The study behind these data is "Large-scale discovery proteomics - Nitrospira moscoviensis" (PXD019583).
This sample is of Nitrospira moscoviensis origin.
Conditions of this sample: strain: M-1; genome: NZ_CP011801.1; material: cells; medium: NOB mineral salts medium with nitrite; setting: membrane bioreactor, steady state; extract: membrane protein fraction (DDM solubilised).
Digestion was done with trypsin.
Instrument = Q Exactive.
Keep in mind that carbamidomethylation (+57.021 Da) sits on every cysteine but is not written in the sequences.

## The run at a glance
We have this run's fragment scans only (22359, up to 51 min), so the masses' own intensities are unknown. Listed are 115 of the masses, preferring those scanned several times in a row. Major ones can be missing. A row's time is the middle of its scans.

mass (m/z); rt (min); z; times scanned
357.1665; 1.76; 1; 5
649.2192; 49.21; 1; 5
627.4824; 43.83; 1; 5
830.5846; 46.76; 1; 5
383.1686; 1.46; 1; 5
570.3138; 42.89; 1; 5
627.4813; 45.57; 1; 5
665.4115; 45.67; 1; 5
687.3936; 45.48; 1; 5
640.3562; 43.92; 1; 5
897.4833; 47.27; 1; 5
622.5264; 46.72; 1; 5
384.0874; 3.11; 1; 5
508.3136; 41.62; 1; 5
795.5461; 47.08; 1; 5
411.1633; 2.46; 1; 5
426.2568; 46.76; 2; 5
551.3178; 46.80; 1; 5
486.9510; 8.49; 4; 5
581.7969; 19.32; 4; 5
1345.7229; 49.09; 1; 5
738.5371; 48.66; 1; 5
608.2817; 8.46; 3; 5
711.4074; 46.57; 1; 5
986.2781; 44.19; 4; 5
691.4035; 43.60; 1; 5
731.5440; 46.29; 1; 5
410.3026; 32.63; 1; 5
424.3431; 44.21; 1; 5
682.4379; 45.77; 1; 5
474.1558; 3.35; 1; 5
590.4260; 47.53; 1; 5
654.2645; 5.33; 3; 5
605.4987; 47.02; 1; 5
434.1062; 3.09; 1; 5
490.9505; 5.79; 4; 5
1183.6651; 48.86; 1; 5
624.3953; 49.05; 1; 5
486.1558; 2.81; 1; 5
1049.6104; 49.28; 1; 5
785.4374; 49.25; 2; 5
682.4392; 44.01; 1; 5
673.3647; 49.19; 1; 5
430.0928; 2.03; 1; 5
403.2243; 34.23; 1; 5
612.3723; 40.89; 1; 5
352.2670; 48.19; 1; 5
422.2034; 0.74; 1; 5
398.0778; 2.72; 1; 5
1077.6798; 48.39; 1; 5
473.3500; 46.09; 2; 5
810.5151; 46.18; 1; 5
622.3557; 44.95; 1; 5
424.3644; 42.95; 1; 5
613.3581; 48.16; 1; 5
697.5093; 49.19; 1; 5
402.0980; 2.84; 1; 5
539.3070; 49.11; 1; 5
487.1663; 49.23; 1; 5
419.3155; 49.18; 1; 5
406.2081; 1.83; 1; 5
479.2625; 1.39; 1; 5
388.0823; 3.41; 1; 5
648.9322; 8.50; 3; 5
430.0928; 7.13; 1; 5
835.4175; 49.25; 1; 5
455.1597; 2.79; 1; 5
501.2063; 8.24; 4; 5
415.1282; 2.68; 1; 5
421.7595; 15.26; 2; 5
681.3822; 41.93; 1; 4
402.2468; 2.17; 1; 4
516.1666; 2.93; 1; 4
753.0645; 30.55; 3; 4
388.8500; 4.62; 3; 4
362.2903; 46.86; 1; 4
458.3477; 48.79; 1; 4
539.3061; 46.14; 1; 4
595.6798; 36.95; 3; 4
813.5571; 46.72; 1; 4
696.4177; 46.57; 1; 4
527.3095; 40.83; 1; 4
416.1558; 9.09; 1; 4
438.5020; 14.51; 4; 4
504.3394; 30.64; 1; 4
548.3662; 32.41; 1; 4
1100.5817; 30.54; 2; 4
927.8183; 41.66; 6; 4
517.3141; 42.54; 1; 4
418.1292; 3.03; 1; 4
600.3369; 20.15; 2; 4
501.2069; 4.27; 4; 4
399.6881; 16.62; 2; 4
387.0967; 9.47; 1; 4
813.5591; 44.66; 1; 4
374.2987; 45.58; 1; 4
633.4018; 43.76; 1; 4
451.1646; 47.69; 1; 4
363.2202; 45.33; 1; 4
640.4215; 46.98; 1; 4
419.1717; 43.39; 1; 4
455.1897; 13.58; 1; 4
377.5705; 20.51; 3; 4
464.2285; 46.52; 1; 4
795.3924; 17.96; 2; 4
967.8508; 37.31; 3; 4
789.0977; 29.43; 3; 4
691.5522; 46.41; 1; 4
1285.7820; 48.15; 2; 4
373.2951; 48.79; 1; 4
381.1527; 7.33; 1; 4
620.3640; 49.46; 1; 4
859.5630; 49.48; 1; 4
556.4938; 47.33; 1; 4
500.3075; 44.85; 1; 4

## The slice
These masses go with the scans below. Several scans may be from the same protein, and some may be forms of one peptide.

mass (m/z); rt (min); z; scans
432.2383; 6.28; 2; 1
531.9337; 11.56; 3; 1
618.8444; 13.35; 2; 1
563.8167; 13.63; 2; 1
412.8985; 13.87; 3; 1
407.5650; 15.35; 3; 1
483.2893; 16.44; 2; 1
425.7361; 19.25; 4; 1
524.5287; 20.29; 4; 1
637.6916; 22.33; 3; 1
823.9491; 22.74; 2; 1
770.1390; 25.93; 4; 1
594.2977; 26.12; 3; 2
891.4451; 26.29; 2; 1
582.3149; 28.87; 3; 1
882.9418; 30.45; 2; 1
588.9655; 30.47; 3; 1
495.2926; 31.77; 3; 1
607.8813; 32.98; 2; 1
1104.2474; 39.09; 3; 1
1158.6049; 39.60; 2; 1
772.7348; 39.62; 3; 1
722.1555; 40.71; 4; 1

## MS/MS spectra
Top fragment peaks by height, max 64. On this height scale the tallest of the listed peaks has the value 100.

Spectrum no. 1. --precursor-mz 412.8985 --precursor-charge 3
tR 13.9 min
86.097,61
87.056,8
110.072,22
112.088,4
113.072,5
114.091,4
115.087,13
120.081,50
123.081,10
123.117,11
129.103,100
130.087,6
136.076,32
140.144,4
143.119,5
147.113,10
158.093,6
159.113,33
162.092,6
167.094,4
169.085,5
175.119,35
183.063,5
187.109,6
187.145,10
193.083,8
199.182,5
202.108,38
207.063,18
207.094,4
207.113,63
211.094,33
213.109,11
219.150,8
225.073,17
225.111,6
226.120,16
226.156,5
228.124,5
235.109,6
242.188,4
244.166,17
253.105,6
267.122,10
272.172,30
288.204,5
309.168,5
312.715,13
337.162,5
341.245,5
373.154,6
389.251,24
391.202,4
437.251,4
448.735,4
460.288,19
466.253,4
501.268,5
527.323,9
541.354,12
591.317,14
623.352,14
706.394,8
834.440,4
Peak annotations: immonium L/I at 86.097, immonium R-NH3 at 112.088, immonium Y at 136.076, y1-NH3 at 158.093, y1 at 175.119, b2 at 242.188, y2 at 288.204, int(PQM(ox)) at 373.154, y3 at 389.251, y4 at 460.288, y5 at 623.352, y6-CH4SO at 706.394
Sequences that fit:
- LKPQM(ox)YATIR [high]
From: Putative Heavy metal efflux system, membrane fusion protein (NITMOv2_2615, A0A0K2GDK0)

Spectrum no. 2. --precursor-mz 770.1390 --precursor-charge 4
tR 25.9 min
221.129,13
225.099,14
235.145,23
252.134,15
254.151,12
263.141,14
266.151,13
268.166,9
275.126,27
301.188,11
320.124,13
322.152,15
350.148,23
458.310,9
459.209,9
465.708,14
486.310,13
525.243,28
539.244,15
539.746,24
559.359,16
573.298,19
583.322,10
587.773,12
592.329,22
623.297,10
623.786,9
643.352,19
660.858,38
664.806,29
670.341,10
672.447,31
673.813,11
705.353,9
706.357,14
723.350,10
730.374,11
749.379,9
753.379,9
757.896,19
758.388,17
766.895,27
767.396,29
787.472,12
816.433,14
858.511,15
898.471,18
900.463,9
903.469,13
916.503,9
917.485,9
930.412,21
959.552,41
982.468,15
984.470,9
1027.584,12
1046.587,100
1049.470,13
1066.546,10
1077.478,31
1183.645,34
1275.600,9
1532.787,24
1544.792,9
Peak annotations: int(HS) at 225.099, int(HH) at 275.126, b3 at 320.124, int(PDH) at 350.148, y4 at 458.310, b8^2 at 465.708, b9^2 at 539.244, b9^2 iso1 at 539.746, y5 at 559.359, y11-H2O^2 at 583.322, b10^2 at 587.773, y11^2 at 592.329, b11^2 at 623.297, y12^2 at 660.858, b12-H2O^2 at 664.806, y6 at 672.447, b12^2 at 673.813, b13^2 at 723.350, y14-H2O^2 at 757.896, y14-NH3^2 at 758.388, y14^2 at 766.895, y14^2 iso1 at 767.396, y7 at 787.472, y15^2 at 816.433, y8 at 858.511, y17^2 at 916.503, b8 at 930.412, y9 at 959.552, y10 at 1046.587, b9 at 1077.478, y11 at 1183.645, y14 at 1532.787
Sequences that fit:
- GDFTTHRDFPATVVPDHHSTADITALVR isolated at M+1 [high]
From: Putative Heavy metal efflux system, membrane fusion protein (NITMOv2_2615, A0A0K2GDK0)

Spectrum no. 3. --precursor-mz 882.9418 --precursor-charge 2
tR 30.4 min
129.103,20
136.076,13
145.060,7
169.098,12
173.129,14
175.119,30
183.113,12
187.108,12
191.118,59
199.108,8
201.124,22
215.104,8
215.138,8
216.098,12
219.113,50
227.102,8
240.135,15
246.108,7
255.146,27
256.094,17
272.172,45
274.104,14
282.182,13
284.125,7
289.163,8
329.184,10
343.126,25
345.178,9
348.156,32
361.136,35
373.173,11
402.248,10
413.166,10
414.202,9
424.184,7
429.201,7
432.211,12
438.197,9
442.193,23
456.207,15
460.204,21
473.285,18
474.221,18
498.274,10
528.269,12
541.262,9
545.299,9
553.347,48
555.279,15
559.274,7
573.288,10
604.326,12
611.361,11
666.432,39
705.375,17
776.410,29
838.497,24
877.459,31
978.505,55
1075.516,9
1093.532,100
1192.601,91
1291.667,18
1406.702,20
Peak annotations: int(SG) at 145.060, a2 at 173.129, y1 at 175.119, b2-H2O at 183.113, int(DV-CO) at 187.108, b2 at 201.124, int(DV) at 215.104, b3-H2O at 240.135, int(SGT) at 246.108, int(GTD-H2O) at 256.094, int(GTD) at 274.104, y2 at 289.163, int(SGTD) at 361.136, int(GTDV) at 373.173, y3 at 402.248, int(DVVD) at 429.201, b5-H2O at 456.207, y4 at 473.285, b5 at 474.221, b6-H2O at 555.279, b6 at 573.288, y5 at 604.326, y6 at 705.375, y7 at 776.410, y8 at 877.459, y9 at 978.505, y10-H2O at 1075.516, y10 at 1093.532, y11 at 1192.601, y12 at 1291.667, y13 at 1406.702
Sequences that fit:
- LSGTDVVDTTATMALNR [high]
From: Large ribosomal subunit protein bL35 (rpmI, A0A0K2G751)

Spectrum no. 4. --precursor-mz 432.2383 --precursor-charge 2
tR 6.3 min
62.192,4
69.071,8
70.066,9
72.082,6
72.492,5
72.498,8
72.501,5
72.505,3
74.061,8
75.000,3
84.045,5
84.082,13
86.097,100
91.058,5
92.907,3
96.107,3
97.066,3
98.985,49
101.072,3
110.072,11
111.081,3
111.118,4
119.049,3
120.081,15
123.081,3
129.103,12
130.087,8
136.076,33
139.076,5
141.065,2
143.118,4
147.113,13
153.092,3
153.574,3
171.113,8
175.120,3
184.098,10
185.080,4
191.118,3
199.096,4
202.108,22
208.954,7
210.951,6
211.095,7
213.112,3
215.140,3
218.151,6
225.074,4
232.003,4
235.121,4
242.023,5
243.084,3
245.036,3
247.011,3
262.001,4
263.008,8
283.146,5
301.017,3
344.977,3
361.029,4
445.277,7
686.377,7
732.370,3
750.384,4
Peak annotations: immonium V at 72.082, immonium T at 74.061, immonium K-NH3 at 84.082, immonium L/I at 86.097, y1-H2O at 129.103, y1-NH3 at 130.087, a2 at 143.118, y1 at 147.113, b2 at 171.113, y2 at 218.151, y5 at 445.277, y8-H2O at 732.370, y8 at 750.384
Sequences that fit:
- IGTM(ox)AGVAK [high]
From: Cell division protein FtsX (NITMOv2_3560, A0A0K2GH69)

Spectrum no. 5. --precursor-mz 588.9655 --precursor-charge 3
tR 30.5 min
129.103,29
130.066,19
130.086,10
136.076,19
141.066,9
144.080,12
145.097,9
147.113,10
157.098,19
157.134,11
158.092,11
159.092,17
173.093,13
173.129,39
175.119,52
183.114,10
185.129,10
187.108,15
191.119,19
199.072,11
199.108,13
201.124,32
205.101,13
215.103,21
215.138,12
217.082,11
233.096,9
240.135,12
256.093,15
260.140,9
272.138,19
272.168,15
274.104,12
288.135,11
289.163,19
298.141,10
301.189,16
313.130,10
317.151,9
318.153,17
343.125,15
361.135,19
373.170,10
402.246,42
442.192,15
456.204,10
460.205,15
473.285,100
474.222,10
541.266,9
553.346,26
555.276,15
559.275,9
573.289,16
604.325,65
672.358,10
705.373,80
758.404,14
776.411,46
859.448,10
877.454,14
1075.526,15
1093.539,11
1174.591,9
Same neutral mass as scan 3, in a different charge state and at about the same time. Shared peaks include scan 3's y2, y3, y4, y5, y6, y7, y8 and y10.
Peak annotations: int(TA-CO) at 145.097, int(AL-CO) at 157.134, y1-NH3 at 158.092, int(TA) at 173.093, a2 at 173.129, y1 at 175.119, b2-H2O at 183.114, int(AL) at 185.129, int(DV-CO) at 187.108, int(TD-H2O) at 199.072, b2 at 201.124, int(TM-CO) at 205.101, int(DV) at 215.103, int(TD) at 217.082, int(TM) at 233.096, b3-H2O at 240.135, int(GTD-H2O) at 256.093, y2-NH3 at 272.138, int(GTD) at 274.104, y2 at 289.163, int(SGTD) at 361.135, int(GTDV) at 373.170, y3 at 402.246, y4 at 473.285, b5 at 474.222, b6-H2O at 555.276, b6 at 573.289, y5 at 604.325, b7 at 672.358, y6 at 705.373, y7-H2O at 758.404, y7 at 776.411, y8-H2O at 859.448, y8 at 877.454, y10-H2O at 1075.526, y10 at 1093.539, y11-H2O at 1174.591
Sequences that fit:
- LSGTDVVDTTATMALNR [high]
From: Large ribosomal subunit protein bL35 (rpmI, A0A0K2G751)

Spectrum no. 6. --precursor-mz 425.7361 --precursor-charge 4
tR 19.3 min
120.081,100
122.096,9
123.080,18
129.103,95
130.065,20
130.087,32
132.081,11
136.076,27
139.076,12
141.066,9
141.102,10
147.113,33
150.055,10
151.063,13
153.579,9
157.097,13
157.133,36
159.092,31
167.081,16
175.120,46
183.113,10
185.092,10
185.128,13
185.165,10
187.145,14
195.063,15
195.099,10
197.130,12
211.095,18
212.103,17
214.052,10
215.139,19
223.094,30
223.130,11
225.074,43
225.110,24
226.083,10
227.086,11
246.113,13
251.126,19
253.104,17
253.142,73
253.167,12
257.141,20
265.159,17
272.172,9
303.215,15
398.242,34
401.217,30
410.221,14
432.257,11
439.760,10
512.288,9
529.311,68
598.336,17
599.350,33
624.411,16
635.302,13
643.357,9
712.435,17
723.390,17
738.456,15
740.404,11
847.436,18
Peak annotations: y1-H2O at 129.103, y1-NH3 at 130.087, y1 at 147.113, b2-CH4SO at 185.092, y4^2 at 265.159, y2 at 303.215, y3 at 432.257, y4-NH3 at 512.288, y4 at 529.311, y5 at 643.357, y6 at 740.404, b7 at 847.436
Sequences that fit:
- TM(ox)SLRLELPNPERK [high]
From: Putative Heavy metal efflux system, membrane fusion protein (NITMOv2_2615, A0A0K2GDK0)

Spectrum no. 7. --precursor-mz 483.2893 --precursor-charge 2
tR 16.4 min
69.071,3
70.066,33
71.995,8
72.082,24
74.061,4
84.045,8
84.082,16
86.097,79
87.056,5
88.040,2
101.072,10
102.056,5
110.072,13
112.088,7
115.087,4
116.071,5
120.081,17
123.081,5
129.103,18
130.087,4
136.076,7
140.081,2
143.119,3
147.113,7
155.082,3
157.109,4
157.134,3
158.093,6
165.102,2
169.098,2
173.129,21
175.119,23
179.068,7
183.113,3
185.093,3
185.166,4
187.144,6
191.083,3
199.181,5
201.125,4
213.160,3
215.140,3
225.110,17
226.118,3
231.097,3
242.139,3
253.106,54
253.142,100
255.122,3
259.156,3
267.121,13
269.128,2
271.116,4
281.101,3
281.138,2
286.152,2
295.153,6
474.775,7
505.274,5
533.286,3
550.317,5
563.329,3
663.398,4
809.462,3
Peak annotations: immonium V at 72.082, immonium Q-NH3 at 84.045, immonium L/I at 86.097, immonium Q at 101.072, immonium R-NH3 at 112.088, immonium F at 120.081, y1-H2O at 157.109, y1-NH3 at 158.093, y1 at 175.119, y2-NH3 at 286.152, precursor-NH3^2 at 474.775, b4-NH3 at 533.286, b4 at 550.317, y4 at 563.329, b5 at 663.398, y6 at 809.462
Sequences that fit:
- RFVFIQR [high]
From: Putative Heavy metal efflux system, membrane fusion protein (NITMOv2_2615, A0A0K2GDK0)

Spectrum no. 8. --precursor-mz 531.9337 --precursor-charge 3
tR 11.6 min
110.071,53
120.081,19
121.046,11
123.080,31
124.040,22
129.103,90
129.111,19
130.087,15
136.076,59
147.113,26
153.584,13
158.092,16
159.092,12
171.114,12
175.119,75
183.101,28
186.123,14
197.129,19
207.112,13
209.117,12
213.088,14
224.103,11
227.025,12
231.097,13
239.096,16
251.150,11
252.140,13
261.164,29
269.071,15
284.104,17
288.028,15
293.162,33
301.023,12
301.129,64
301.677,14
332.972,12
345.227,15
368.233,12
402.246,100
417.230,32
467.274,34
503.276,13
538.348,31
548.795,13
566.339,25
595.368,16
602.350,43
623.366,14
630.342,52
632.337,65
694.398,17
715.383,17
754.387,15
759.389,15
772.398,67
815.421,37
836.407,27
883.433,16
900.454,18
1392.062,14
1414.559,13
Peak annotations: a1 at 129.111, y1-NH3 at 158.092, y1 at 175.119, b3^2 at 209.117, y3 at 345.227, y4 at 402.246, b3 at 417.230, b4-CH4SO at 467.274, b5-CH4SO at 566.339, b5 at 630.342, y6 at 632.337, b6-CH4SO at 694.398, y8-CH4SO at 772.398, b7 at 815.421, y9-CH4SO at 900.454
Sequences that fit:
- RLM(ox)NVQGM(ox)TEGGLR [high]
From: FeS cluster assembly protein (iscA, A0A0K2GJ83)

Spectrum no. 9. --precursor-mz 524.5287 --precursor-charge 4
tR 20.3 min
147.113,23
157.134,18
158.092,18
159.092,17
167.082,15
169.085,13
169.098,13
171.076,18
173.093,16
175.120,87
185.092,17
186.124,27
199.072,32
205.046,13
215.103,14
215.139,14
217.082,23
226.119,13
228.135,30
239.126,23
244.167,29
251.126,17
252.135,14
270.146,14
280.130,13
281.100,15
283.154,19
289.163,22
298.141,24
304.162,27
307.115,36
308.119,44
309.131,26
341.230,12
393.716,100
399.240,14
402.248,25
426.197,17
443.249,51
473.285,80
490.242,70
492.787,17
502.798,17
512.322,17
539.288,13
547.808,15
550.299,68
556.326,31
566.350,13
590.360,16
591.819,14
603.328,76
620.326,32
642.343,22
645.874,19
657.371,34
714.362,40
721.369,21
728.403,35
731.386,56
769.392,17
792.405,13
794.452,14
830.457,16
Peak annotations: y1-NH3 at 158.092, y1 at 175.120, y2 at 289.163, b7^2 at 393.716, y3 at 402.248, b8^2 at 443.249, y4 at 473.285, b9^2 at 492.787, b10^2 at 550.299, y5-CH4SO at 556.326, b11-H2O^2 at 591.819, y5 at 620.326, b12-H2O^2 at 642.343, y6-CH4SO at 657.371, y6 at 721.369, y7-CH4SO at 728.403, b7-NH3 at 769.392, y7 at 792.405
Sequences that fit:
- RRLSGTDVVDTTATM(ox)ALNR isolated at M+2 [high]
From: Large ribosomal subunit protein bL35 (rpmI, A0A0K2G751)

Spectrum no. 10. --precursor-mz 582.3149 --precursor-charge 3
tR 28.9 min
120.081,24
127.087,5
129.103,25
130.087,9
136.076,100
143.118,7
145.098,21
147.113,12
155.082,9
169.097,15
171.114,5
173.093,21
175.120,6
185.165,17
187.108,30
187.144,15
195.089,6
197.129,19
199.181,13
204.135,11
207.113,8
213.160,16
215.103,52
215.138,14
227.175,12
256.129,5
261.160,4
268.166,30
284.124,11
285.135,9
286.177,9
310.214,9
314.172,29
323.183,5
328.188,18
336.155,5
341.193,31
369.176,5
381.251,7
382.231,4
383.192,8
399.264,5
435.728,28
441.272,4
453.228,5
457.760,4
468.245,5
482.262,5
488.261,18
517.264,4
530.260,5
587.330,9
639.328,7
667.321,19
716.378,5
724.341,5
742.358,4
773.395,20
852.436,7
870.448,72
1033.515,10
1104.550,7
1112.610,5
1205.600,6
Peak annotations: immonium F at 120.081, int(PG-CO) at 127.087, y1-H2O at 129.103, y1-NH3 at 130.087, immonium Y at 136.076, int(TA-CO) at 145.098, y1 at 147.113, int(PG) at 155.082, int(TA) at 173.093, int(VL-CO) at 185.165, a2 at 187.108, int(LT-CO) at 187.144, int(HG) at 195.089, int(LT-H2O) at 197.129, int(LL-CO) at 199.181, y2 at 204.135, int(VL) at 213.160, b2 at 215.103, int(LT) at 215.138, int(LL) at 227.175, int(PGE) at 284.124, int(FH) at 285.135, a3 at 286.177, b3 at 314.172, y3-H2O at 323.183, int(DVL) at 328.188, int(TAY) at 336.155, y3 at 341.193, int(PGEV) at 383.192, int(LLTA) at 399.264, y8^2 at 435.728, int(DVLL) at 441.272, y4 at 488.261, y9^2 at 517.264, int(PGEVF) at 530.260, y5 at 587.330, int(PGEVFH) at 667.321, y6 at 716.378, y7 at 773.395, y8-H2O at 852.436, y8 at 870.448, y9 at 1033.515, y10 at 1104.550, y11 at 1205.600
Sequences that fit:
- VDVLLTAYPGEVFHGK [high]
From: Putative Heavy metal efflux system, membrane fusion protein (NITMOv2_2615, A0A0K2GDK0)

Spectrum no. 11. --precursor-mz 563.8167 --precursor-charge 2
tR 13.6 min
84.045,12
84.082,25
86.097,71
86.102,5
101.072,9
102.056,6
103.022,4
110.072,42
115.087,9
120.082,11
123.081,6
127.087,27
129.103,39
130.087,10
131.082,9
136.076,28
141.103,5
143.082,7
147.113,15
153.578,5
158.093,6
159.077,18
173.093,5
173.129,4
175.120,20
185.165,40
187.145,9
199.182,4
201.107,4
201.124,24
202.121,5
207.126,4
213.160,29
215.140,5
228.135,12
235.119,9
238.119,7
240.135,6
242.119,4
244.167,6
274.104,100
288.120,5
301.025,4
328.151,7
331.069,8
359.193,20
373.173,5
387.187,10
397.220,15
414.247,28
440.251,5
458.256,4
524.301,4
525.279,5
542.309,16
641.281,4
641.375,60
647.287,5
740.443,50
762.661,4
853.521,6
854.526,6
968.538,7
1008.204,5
Peak annotations: immonium Q-NH3 at 84.045, immonium L/I at 86.097, immonium Q at 101.072, int(AA-CO) at 115.087, a2 at 131.082, int(AA) at 143.082, y1-NH3 at 158.093, b2 at 159.077, y1 at 175.120, int(IV-CO) at 185.165, int(IV) at 213.160, int(VQ) at 228.135, int(PAA) at 240.135, b3 at 274.104, a4 at 359.193, b4 at 387.187, y4-NH3 at 397.220, y4 at 414.247, y5-NH3 at 525.279, y5 at 542.309, y6 at 641.375, y7 at 740.443, y8 at 853.521, y8 iso1 at 854.526
Sequences that fit:
- TGDIVVQPAAR [high]
From: Putative Heavy metal efflux system, membrane fusion protein (NITMOv2_2615, A0A0K2GDK0)

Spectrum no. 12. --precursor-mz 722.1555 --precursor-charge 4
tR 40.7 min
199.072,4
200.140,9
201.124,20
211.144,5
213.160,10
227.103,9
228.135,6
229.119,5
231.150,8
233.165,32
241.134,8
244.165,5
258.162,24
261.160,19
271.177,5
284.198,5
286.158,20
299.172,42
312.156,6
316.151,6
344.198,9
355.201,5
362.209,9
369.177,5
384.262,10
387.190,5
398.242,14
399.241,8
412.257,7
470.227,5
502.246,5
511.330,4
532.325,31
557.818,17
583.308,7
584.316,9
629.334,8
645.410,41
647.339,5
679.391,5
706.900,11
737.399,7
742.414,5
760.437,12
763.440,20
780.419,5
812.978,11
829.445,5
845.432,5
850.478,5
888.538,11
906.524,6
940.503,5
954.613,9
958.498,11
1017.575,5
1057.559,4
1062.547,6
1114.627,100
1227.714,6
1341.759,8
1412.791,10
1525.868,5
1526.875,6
Peak annotations: int(NI-CO) at 200.140, int(TV) at 201.124, int(IP) at 211.144, int(VI) at 213.160, int(PE) at 227.103, int(NI) at 228.135, int(DL) at 229.119, a2 at 233.165, int(VW-CO) at 258.162, b2 at 261.160, y2-NH3 at 271.177, int(VIA) at 284.198, int(VW) at 286.158, int(IAN) at 299.172, int(DLS) at 316.151, b3-H2O at 344.198, int(PEK) at 355.201, b3 at 362.209, int(TVAD) at 387.190, int(VIAN) at 398.242, int(WVI) at 399.241, int(IANI) at 412.257, int(PEKD) at 470.227, y4 at 532.325, y9^2 at 557.818, int(PEKDI) at 583.308, b6-H2O at 629.334, y5 at 645.410, b6 at 647.339, y12^2 at 706.900, b7-H2O at 742.414, y13^2 at 763.440, y14^2 at 812.978, b8-H2O at 829.445, y7 at 888.538, b9-H2O at 958.498, y8 at 1017.575, b10-H2O at 1057.559, y9 at 1114.627, y10 at 1227.714, y11 at 1341.759, y12 at 1412.791, y13 at 1525.868, y13 iso1 at 1526.875
Sequences that fit:
- LFTVADLSEVWVIANIPEKDIPFIR [high]
From: Putative Heavy metal efflux system, membrane fusion protein (NITMOv2_2615, A0A0K2GDK0)

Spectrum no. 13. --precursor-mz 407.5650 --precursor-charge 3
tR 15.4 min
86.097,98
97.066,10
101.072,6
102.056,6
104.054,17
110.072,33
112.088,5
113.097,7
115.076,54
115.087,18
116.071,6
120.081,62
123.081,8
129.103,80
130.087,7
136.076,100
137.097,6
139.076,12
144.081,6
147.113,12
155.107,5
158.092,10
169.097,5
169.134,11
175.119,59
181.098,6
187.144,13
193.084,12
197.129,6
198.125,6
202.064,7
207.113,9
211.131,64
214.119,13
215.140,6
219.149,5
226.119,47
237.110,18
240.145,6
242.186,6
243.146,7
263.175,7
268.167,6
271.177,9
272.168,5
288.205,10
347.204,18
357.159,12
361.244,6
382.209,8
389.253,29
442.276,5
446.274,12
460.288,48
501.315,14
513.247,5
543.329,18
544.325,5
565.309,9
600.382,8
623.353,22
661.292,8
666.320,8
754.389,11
Compared with scan 1, this peptide measures about 16.00 Da lighter. The peaks in common include scan 1's b2, y1, y2, y3, y4 and y5.
Peak annotations: immonium L/I at 86.097, immonium Q at 101.072, immonium M at 104.054, immonium R-NH3 at 112.088, immonium Y at 136.076, y1-NH3 at 158.092, y1 at 175.119, b2 at 242.186, y2-NH3 at 271.177, y2 at 288.205, int(PQM) at 357.159, y3 at 389.253, y4-H2O at 442.276, y4 at 460.288, y5 at 623.353, y6 at 754.389
Sequences that fit:
- LKPQMYATIR [high]
From: Putative Heavy metal efflux system, membrane fusion protein (NITMOv2_2615, A0A0K2GDK0)

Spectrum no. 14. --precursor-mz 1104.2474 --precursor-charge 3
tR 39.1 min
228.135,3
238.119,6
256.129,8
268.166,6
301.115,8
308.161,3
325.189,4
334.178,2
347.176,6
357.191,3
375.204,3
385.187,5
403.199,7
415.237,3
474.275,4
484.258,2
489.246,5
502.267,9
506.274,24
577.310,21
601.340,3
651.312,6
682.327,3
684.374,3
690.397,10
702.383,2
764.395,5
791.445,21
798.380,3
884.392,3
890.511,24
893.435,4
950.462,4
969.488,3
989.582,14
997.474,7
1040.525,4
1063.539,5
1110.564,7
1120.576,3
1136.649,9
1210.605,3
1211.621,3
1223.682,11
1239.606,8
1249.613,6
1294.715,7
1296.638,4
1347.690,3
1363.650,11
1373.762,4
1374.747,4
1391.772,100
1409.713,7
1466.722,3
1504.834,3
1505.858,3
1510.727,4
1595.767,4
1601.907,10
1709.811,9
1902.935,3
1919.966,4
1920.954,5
Peak annotations: int(GLG) at 228.135, int(PAS-H2O) at 238.119, int(PAS) at 256.129, int(GEN) at 301.115, int(NPL) at 325.189, int(SFV) at 334.178, b3 at 347.176, int(PASF) at 403.199, y4-NH3 at 489.246, int(PASFV) at 502.267, y4 at 506.274, y5 at 577.310, int(PASFVV) at 601.340, int(PSESHL) at 651.312, y6 at 690.397, y7 at 791.445, b15^2 at 798.380, b8 at 884.392, y8 at 890.511, a9 at 969.488, y9 at 989.582, b9 at 997.474, b10 at 1110.564, y10 at 1136.649, y11 at 1223.682, b11 at 1239.606, y12 at 1294.715, b12 at 1296.638, y13-H2O at 1373.762, y13-NH3 at 1374.747, y13 at 1391.772, b13 at 1409.713, b14 at 1466.722, y14 at 1504.834, b15 at 1595.767, y15 at 1601.907, b16 at 1709.811, b18-NH3 at 1902.935, b18 at 1919.966, b18 iso1 at 1920.954
Sequences that fit:
- AQFPSESHLLEGLGENPLPASFVVTLAPSFR [high]
From: Cell division protein FtsX (NITMOv2_3560, A0A0K2GH69)

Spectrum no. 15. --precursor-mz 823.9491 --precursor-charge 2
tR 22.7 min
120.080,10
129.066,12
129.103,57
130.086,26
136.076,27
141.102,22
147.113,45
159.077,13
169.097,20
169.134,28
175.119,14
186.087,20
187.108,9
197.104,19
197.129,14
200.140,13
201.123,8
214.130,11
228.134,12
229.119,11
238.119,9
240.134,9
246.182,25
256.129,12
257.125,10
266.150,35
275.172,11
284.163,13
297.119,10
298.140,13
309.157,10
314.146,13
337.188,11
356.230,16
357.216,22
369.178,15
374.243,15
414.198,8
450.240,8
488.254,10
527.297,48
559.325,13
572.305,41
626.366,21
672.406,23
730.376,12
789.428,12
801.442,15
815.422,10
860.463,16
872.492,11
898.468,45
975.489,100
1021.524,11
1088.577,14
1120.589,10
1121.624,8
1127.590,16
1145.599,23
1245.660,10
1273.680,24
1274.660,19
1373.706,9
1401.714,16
Peak annotations: y1-H2O at 129.103, y1-NH3 at 130.086, immonium Y at 136.076, y1 at 147.113, int(GQ) at 186.087, b2-NH3 at 197.104, int(QV-CO) at 200.140, int(DL-CO) at 201.123, b2 at 214.130, int(QV) at 228.134, int(DL) at 229.119, y2 at 246.182, int(QQ) at 257.125, int(GQQ) at 314.146, y3-H2O at 356.230, y3-NH3 at 357.216, y3 at 374.243, int(DLGQ) at 414.198, b9^2 at 488.254, b5 at 527.297, y5 at 559.325, b6 at 626.366, y6 at 672.406, b7 at 789.428, b8 at 860.463, b9 at 975.489, y9 at 1021.524, b10 at 1088.577, y10 at 1120.589, b11-H2O at 1127.590, b11 at 1145.599, b13 at 1401.714
Sequences that fit:
- GRVVDVYADLGQQVK [high]
From: Putative Heavy metal efflux system, membrane fusion protein (NITMOv2_2615, A0A0K2GDK0)

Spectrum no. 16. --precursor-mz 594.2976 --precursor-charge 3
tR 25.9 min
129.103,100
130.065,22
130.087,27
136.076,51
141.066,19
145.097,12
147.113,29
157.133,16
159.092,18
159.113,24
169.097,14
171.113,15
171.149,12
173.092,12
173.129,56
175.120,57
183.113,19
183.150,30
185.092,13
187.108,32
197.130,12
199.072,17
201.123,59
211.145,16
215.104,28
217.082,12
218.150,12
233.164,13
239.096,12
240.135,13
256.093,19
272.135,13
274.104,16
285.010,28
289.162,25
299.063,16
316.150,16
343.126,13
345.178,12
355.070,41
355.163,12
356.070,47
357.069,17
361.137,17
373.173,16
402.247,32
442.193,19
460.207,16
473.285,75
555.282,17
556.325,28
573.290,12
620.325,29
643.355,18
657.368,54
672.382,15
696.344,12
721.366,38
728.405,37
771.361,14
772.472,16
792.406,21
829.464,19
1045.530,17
Compared with scan 5, the neutral mass is about 16.00 Da heavier. Recurring here: that scan's b2, b6, y1, y2, y3 and y4. Moved by the same mass: that scan's y5 to 620.325, y6 to 721.366, y7 to 792.406.
Peak annotations: a2 at 173.129, y1 at 175.120, b2-H2O at 183.113, b2 at 201.123, b3-H2O at 240.135, int(GTD-H2O) at 256.093, y2-NH3 at 272.135, int(GTD) at 274.104, y2 at 289.162, int(TDV) at 316.150, int(SGTD) at 361.137, int(GTDV) at 373.173, y3 at 402.247, y4 at 473.285, b6-H2O at 555.282, y5-CH4SO at 556.325, b6 at 573.290, y5 at 620.325, y6-CH4SO at 657.368, y6 at 721.366, y7-CH4SO at 728.405, y7 at 792.406, y10-CH4SO at 1045.530
Sequences that fit:
- LSGTDVVDTTATM(ox)ALNR [high]
From: Large ribosomal subunit protein bL35 (rpmI, A0A0K2G751)

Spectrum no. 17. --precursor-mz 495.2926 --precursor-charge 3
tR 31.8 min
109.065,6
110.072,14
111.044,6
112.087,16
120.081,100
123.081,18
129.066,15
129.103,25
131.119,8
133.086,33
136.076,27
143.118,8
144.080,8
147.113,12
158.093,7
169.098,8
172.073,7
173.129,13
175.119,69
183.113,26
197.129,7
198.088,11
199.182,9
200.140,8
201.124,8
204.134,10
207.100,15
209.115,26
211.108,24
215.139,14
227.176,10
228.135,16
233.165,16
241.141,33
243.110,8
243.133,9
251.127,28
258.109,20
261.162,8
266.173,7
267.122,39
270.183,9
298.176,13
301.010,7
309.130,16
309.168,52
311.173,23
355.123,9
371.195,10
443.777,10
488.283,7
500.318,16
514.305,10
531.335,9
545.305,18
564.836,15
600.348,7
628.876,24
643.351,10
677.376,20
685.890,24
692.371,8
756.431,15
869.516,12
Peak annotations: immonium R-NH3 at 112.087, y1-NH3 at 158.093, y1 at 175.119, a2 at 200.140, b2-NH3 at 211.108, b2 at 228.135, int(NGA) at 243.110, int(GAE) at 258.109, y4^2 at 266.173, int(GAEI) at 371.195, y7^2 at 443.777, y8^2 at 500.318, y4-NH3 at 514.305, y4 at 531.335, y9^2 at 564.836, y10^2 at 600.348, y11^2 at 628.876, y5-NH3 at 643.351, y12-NH3^2 at 677.376, y12^2 at 685.890, y6-NH3 at 756.431, y7-NH3 at 869.516
Sequences that fit:
- LNGAEILLESLRR [high]
From: Acetolactate synthase (ilvI, A0A0K2G8J7)

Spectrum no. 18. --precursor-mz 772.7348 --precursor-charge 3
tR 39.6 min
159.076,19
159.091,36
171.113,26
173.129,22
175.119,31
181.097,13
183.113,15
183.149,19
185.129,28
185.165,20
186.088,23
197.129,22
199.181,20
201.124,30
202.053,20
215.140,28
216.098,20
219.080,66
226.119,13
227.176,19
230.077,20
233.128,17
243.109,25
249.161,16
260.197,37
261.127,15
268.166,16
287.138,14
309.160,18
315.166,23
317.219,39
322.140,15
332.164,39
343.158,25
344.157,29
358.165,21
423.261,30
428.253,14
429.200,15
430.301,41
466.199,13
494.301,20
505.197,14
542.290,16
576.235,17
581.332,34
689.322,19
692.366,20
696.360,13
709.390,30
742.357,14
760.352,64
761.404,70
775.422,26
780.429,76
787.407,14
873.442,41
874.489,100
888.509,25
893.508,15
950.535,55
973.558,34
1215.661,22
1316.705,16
Peak annotations: b3 at 230.077, y2 at 260.197, int(AQS) at 287.138, a4 at 315.166, int(SAY) at 322.140, int(LAM(ox)) at 332.164, b4 at 343.158, y3 at 423.261, y4 at 494.301, y5 at 581.332, y6-NH3 at 692.366, y6 at 709.390, y7 at 780.429, b8 at 787.407, y8 at 893.508, y9 at 950.535
Sequences that fit:
- GGDLLAM(ox)LYSSELGIAQSAYLK [high]
From: Putative Heavy metal efflux system, membrane fusion protein (NITMOv2_2615, A0A0K2GDK0)

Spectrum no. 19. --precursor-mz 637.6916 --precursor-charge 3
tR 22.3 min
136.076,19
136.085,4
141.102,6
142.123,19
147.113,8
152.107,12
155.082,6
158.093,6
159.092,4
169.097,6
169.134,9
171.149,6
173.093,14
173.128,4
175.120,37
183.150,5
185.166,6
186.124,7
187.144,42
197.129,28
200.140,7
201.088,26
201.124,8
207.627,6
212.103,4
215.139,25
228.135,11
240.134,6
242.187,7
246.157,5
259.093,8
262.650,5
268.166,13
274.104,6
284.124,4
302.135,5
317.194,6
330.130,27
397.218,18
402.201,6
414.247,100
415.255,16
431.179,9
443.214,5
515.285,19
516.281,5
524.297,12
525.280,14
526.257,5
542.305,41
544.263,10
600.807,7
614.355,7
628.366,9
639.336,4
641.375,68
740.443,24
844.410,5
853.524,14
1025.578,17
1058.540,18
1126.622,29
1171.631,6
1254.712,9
Compared with scan 11, this peptide measures about 784.43 Da heavier. Shared peaks include that scan's y1, y4, y5, y6, y7 and y8. Shifted by that mass: scan 11's b3 to 1058.540 (b10 here), b4 to 1171.631 (b11 here).
Peak annotations: int(PA-CO) at 141.102, int(TA-H2O) at 155.082, y1-NH3 at 158.093, int(PA) at 169.097, int(TA) at 173.093, y1 at 175.120, a2 at 187.144, b2-H2O at 197.129, int(VQ-CO) at 200.140, int(AE) at 201.088, y4^2 at 207.627, b2 at 215.139, int(VQ) at 228.135, int(PAA) at 240.134, int(IK) at 242.187, y2 at 246.157, int(EE) at 259.093, b3-H2O at 268.166, int(TGD) at 274.104, int(TAE-H2O) at 284.124, int(TAE) at 302.135, y3 at 317.194, int(AEE) at 330.130, y4-NH3 at 397.218, int(KTGD) at 402.201, y4 at 414.247, int(TAEE) at 431.179, int(AEEI) at 443.214, y5-NH3 at 525.280, b5-H2O at 526.257, y5 at 542.305, b5 at 544.263, b6-H2O at 639.336, y6 at 641.375, y7 at 740.443, y8 at 853.524, y10 at 1025.578, b10 at 1058.540, y11 at 1126.622, b11 at 1171.631, y12 at 1254.712
Sequences that fit:
- LTAEEIKTGDIVVQPAAR [high]
From: Putative Heavy metal efflux system, membrane fusion protein (NITMOv2_2615, A0A0K2GDK0)

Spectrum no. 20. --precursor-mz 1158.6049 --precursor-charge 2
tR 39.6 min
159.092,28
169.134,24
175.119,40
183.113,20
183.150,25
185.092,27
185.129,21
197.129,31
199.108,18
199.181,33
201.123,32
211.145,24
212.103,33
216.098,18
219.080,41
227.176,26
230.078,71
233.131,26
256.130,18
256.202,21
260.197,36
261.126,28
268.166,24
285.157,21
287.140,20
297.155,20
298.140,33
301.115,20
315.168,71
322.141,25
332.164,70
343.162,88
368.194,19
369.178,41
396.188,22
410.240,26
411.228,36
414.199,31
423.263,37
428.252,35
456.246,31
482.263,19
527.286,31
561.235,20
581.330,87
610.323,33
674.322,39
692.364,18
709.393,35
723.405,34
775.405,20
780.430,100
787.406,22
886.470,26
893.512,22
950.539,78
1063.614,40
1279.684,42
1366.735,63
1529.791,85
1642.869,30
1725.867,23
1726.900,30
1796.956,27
The same neutral mass as scan 18, in a different charge state and at about the same time. Shared peaks include that scan's b8, y2, y3, y5, y6, y7, y8 and y9.
Peak annotations: int(LA) at 185.129, int(LL-CO) at 199.181, int(QS) at 216.098, int(AM(ox)) at 219.080, int(LL) at 227.176, b3 at 230.078, int(M(ox)L-CO) at 233.131, y2 at 260.197, int(M(ox)L) at 261.126, a4 at 315.168, int(SAY) at 322.141, int(LAM(ox)) at 332.164, b4 at 343.162, y3 at 423.263, a5 at 428.252, b5 at 456.246, b6 at 527.286, y5 at 581.330, b7-CH4SO at 610.323, b7 at 674.322, y6-NH3 at 692.364, y6 at 709.393, b8-CH4SO at 723.405, y7 at 780.430, b8 at 787.406, b9-CH4SO at 886.470, y8 at 893.512, y9 at 950.539, y10 at 1063.614, y12 at 1279.684, y13 at 1366.735, y14 at 1529.791, y15 at 1642.869, y17-CH4SO at 1796.956
Sequences that fit:
- GGDLLAM(ox)LYSSELGIAQSAYLK [fairly high]
From: Putative Heavy metal efflux system, membrane fusion protein (NITMOv2_2615, A0A0K2GDK0)

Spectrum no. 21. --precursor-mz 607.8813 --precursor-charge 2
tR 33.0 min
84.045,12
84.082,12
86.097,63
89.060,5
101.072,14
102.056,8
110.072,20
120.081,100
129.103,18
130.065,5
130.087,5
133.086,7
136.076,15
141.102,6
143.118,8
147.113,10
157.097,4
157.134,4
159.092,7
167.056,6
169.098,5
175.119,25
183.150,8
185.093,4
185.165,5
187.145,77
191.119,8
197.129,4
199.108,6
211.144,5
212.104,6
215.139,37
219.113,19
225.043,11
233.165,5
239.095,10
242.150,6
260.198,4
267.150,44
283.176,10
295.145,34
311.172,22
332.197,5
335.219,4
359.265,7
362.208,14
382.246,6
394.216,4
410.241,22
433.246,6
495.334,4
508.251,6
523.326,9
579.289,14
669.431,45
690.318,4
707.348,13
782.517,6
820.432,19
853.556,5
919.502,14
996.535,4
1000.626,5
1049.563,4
Peak annotations: immonium K-NH3 at 84.082, immonium L/I at 86.097, immonium F at 120.081, y1-H2O at 129.103, y1-NH3 at 130.087, y1 at 147.113, int(GV) at 157.097, int(LP-CO) at 183.150, a2 at 187.145, int(FA-CO) at 191.119, b2-H2O at 197.129, int(LP) at 211.144, int(PGG) at 212.104, b2 at 215.139, int(FA) at 219.113, y2 at 260.198, int(PGGV) at 311.172, int(LFA) at 332.197, y7^2 at 335.219, y3 at 359.265, b3 at 362.208, int(PGGVV) at 410.241, b4 at 433.246, int(PGGVVL) at 523.326, y7 at 669.431, y8 at 782.517, y9 at 853.556, y10 at 1000.626
Sequences that fit:
- TLFALPGGVVLK [high]
From: Acetolactate synthase (ilvI, A0A0K2G8J7)
Likely interfering peptide: FFVLQAAFDR, 2+, precursor 607.32. Ions: y1 at 175.119, b2 at 295.145, b3 at 394.216, y4 at 508.251, y5 at 579.289, y6 at 707.348, y7 at 820.432, y8 at 919.502

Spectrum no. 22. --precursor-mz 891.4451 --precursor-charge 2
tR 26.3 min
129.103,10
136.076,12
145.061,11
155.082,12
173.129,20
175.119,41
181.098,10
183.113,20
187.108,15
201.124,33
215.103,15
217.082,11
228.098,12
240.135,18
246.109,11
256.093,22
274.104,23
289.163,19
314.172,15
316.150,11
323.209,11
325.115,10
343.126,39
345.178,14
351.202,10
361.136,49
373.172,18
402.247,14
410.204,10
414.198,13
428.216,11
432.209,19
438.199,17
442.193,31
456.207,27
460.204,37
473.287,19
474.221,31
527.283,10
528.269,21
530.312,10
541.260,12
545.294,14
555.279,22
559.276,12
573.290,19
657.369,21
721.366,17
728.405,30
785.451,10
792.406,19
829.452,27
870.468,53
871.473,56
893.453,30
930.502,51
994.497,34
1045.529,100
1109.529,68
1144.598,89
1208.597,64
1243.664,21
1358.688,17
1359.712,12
Peak annotations: a2 at 173.129, y1 at 175.119, b2-H2O at 183.113, b2 at 201.124, int(SGT-H2O) at 228.098, b3-H2O at 240.135, int(SGT) at 246.109, int(GTD-H2O) at 256.093, int(GTD) at 274.104, y2 at 289.163, int(DVV) at 314.172, int(TDV) at 316.150, int(SGTD) at 361.136, int(GTDV) at 373.172, y3 at 402.247, b5-H2O at 456.207, y4 at 473.287, b5 at 474.221, a6 at 545.294, b6-H2O at 555.279, b6 at 573.290, y6-CH4SO at 657.369, y6 at 721.366, y7-CH4SO at 728.405, y7 at 792.406, y8-CH4SO at 829.452, y8 at 893.453, y9-CH4SO at 930.502, y9 at 994.497, y10-CH4SO at 1045.529, y10 at 1109.529, y11-CH4SO at 1144.598, y11 at 1208.597, y12-CH4SO at 1243.664, y13-CH4SO at 1358.688
Sequences that fit:
- LSGTDVVDTTATM(ox)ALNR isolated at M+1 [high]
From: Large ribosomal subunit protein bL35 (rpmI, A0A0K2G751)

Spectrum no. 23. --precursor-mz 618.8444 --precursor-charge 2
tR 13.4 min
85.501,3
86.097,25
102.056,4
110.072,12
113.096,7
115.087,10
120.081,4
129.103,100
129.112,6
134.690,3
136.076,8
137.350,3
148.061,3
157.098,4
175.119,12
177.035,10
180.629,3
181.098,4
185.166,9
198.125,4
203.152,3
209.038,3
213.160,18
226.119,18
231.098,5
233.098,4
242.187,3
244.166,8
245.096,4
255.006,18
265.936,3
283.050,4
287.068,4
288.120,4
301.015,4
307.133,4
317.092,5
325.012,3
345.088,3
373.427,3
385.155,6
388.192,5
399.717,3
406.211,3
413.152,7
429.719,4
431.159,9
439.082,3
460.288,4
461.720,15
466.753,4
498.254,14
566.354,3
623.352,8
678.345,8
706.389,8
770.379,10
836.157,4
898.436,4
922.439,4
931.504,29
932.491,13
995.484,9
The same neutral mass as scan 1, at another charge. The peaks in common include scan 1's b2, y1, y4 and y5.
Peak annotations: immonium L/I at 86.097, immonium R at 129.112, immonium Y at 136.076, y1 at 175.119, b2 at 242.187, y4 at 460.288, y8^2 at 498.254, y5 at 623.352, y6-CH4SO at 706.389, y6 at 770.379, y7 at 898.436, y8-CH4SO at 931.504
Sequences that fit:
- LKPQM(ox)YATIR [high]
From: Putative Heavy metal efflux system, membrane fusion protein (NITMOv2_2615, A0A0K2GDK0)

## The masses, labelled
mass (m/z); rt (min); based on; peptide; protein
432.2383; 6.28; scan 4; IGTM(ox)AGVAK; Cell division protein FtsX (A0A0K2GH69)
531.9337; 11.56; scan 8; RLM(ox)NVQGM(ox)TEGGLR; iscA
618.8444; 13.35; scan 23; LKPQM(ox)YATIR; Putative Heavy metal efflux system, membrane fusion protein (A0A0K2GDK0)
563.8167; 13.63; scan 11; TGDIVVQPAAR; Putative Heavy metal efflux system, membrane fusion protein (A0A0K2GDK0)
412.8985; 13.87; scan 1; LKPQM(ox)YATIR; Putative Heavy metal efflux system, membrane fusion protein (A0A0K2GDK0)
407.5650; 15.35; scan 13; LKPQMYATIR; Putative Heavy metal efflux system, membrane fusion protein (A0A0K2GDK0)
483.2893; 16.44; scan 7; RFVFIQR; Putative Heavy metal efflux system, membrane fusion protein (A0A0K2GDK0)
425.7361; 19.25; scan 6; TM(ox)SLRLELPNPERK; Putative Heavy metal efflux system, membrane fusion protein (A0A0K2GDK0)
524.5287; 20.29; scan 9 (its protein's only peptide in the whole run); RRLSGTDVVDTTATM(ox)ALNR isolated at M+2; rpmI (rests on one peptide)
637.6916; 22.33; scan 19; LTAEEIKTGDIVVQPAAR; Putative Heavy metal efflux system, membrane fusion protein (A0A0K2GDK0)
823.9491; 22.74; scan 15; GRVVDVYADLGQQVK; Putative Heavy metal efflux system, membrane fusion protein (A0A0K2GDK0)
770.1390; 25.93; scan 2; GDFTTHRDFPATVVPDHHSTADITALVR isolated at M+1; Putative Heavy metal efflux system, membrane fusion protein (A0A0K2GDK0)
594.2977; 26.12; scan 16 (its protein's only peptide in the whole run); LSGTDVVDTTATM(ox)ALNR; rpmI (rests on one peptide)
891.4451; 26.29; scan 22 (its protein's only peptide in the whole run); LSGTDVVDTTATM(ox)ALNR isolated at M+1; rpmI (rests on one peptide)
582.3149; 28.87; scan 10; VDVLLTAYPGEVFHGK; Putative Heavy metal efflux system, membrane fusion protein (A0A0K2GDK0)
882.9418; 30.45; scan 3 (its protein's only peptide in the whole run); LSGTDVVDTTATMALNR; rpmI (rests on one peptide)
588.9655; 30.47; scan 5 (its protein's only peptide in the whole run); LSGTDVVDTTATMALNR; rpmI (rests on one peptide)
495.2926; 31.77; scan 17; LNGAEILLESLRR; ilvI
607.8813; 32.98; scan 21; TLFALPGGVVLK; ilvI
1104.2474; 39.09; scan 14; AQFPSESHLLEGLGENPLPASFVVTLAPSFR; Cell division protein FtsX (A0A0K2GH69)
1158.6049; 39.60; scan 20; GGDLLAM(ox)LYSSELGIAQSAYLK; Putative Heavy metal efflux system, membrane fusion protein (A0A0K2GDK0)
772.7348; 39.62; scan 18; GGDLLAM(ox)LYSSELGIAQSAYLK; Putative Heavy metal efflux system, membrane fusion protein (A0A0K2GDK0)
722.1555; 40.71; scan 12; LFTVADLSEVWVIANIPEKDIPFIR; Putative Heavy metal efflux system, membrane fusion protein (A0A0K2GDK0)

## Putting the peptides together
- Scans 1, 2, 6, 7, 10, 11, 12, 13, 15, 18, 19, 20 and 23: 10 peptides of Putative Heavy metal efflux system, membrane fusion protein (NITMOv2_2615, A0A0K2GDK0). These scans cover residues 90-172, 272-296, 311-326, 340-363 and 387-393 of its 442 residues.
- Scans 3, 5, 9, 16 and 22: 2 peptides of Large ribosomal subunit protein bL35 (rpmI, A0A0K2G751). These scans cover residues 41-59 of its 64 residues.
- Scans 4 and 14: 2 peptides of Cell division protein FtsX (NITMOv2_3560, A0A0K2GH69). These scans cover residues 102-132 and 144-152 of its 299 residues.
- Scans 17 and 21: 2 peptides of Acetolactate synthase (ilvI, A0A0K2G8J7). These scans cover residues 3-15 and 20-31 of its 591 residues.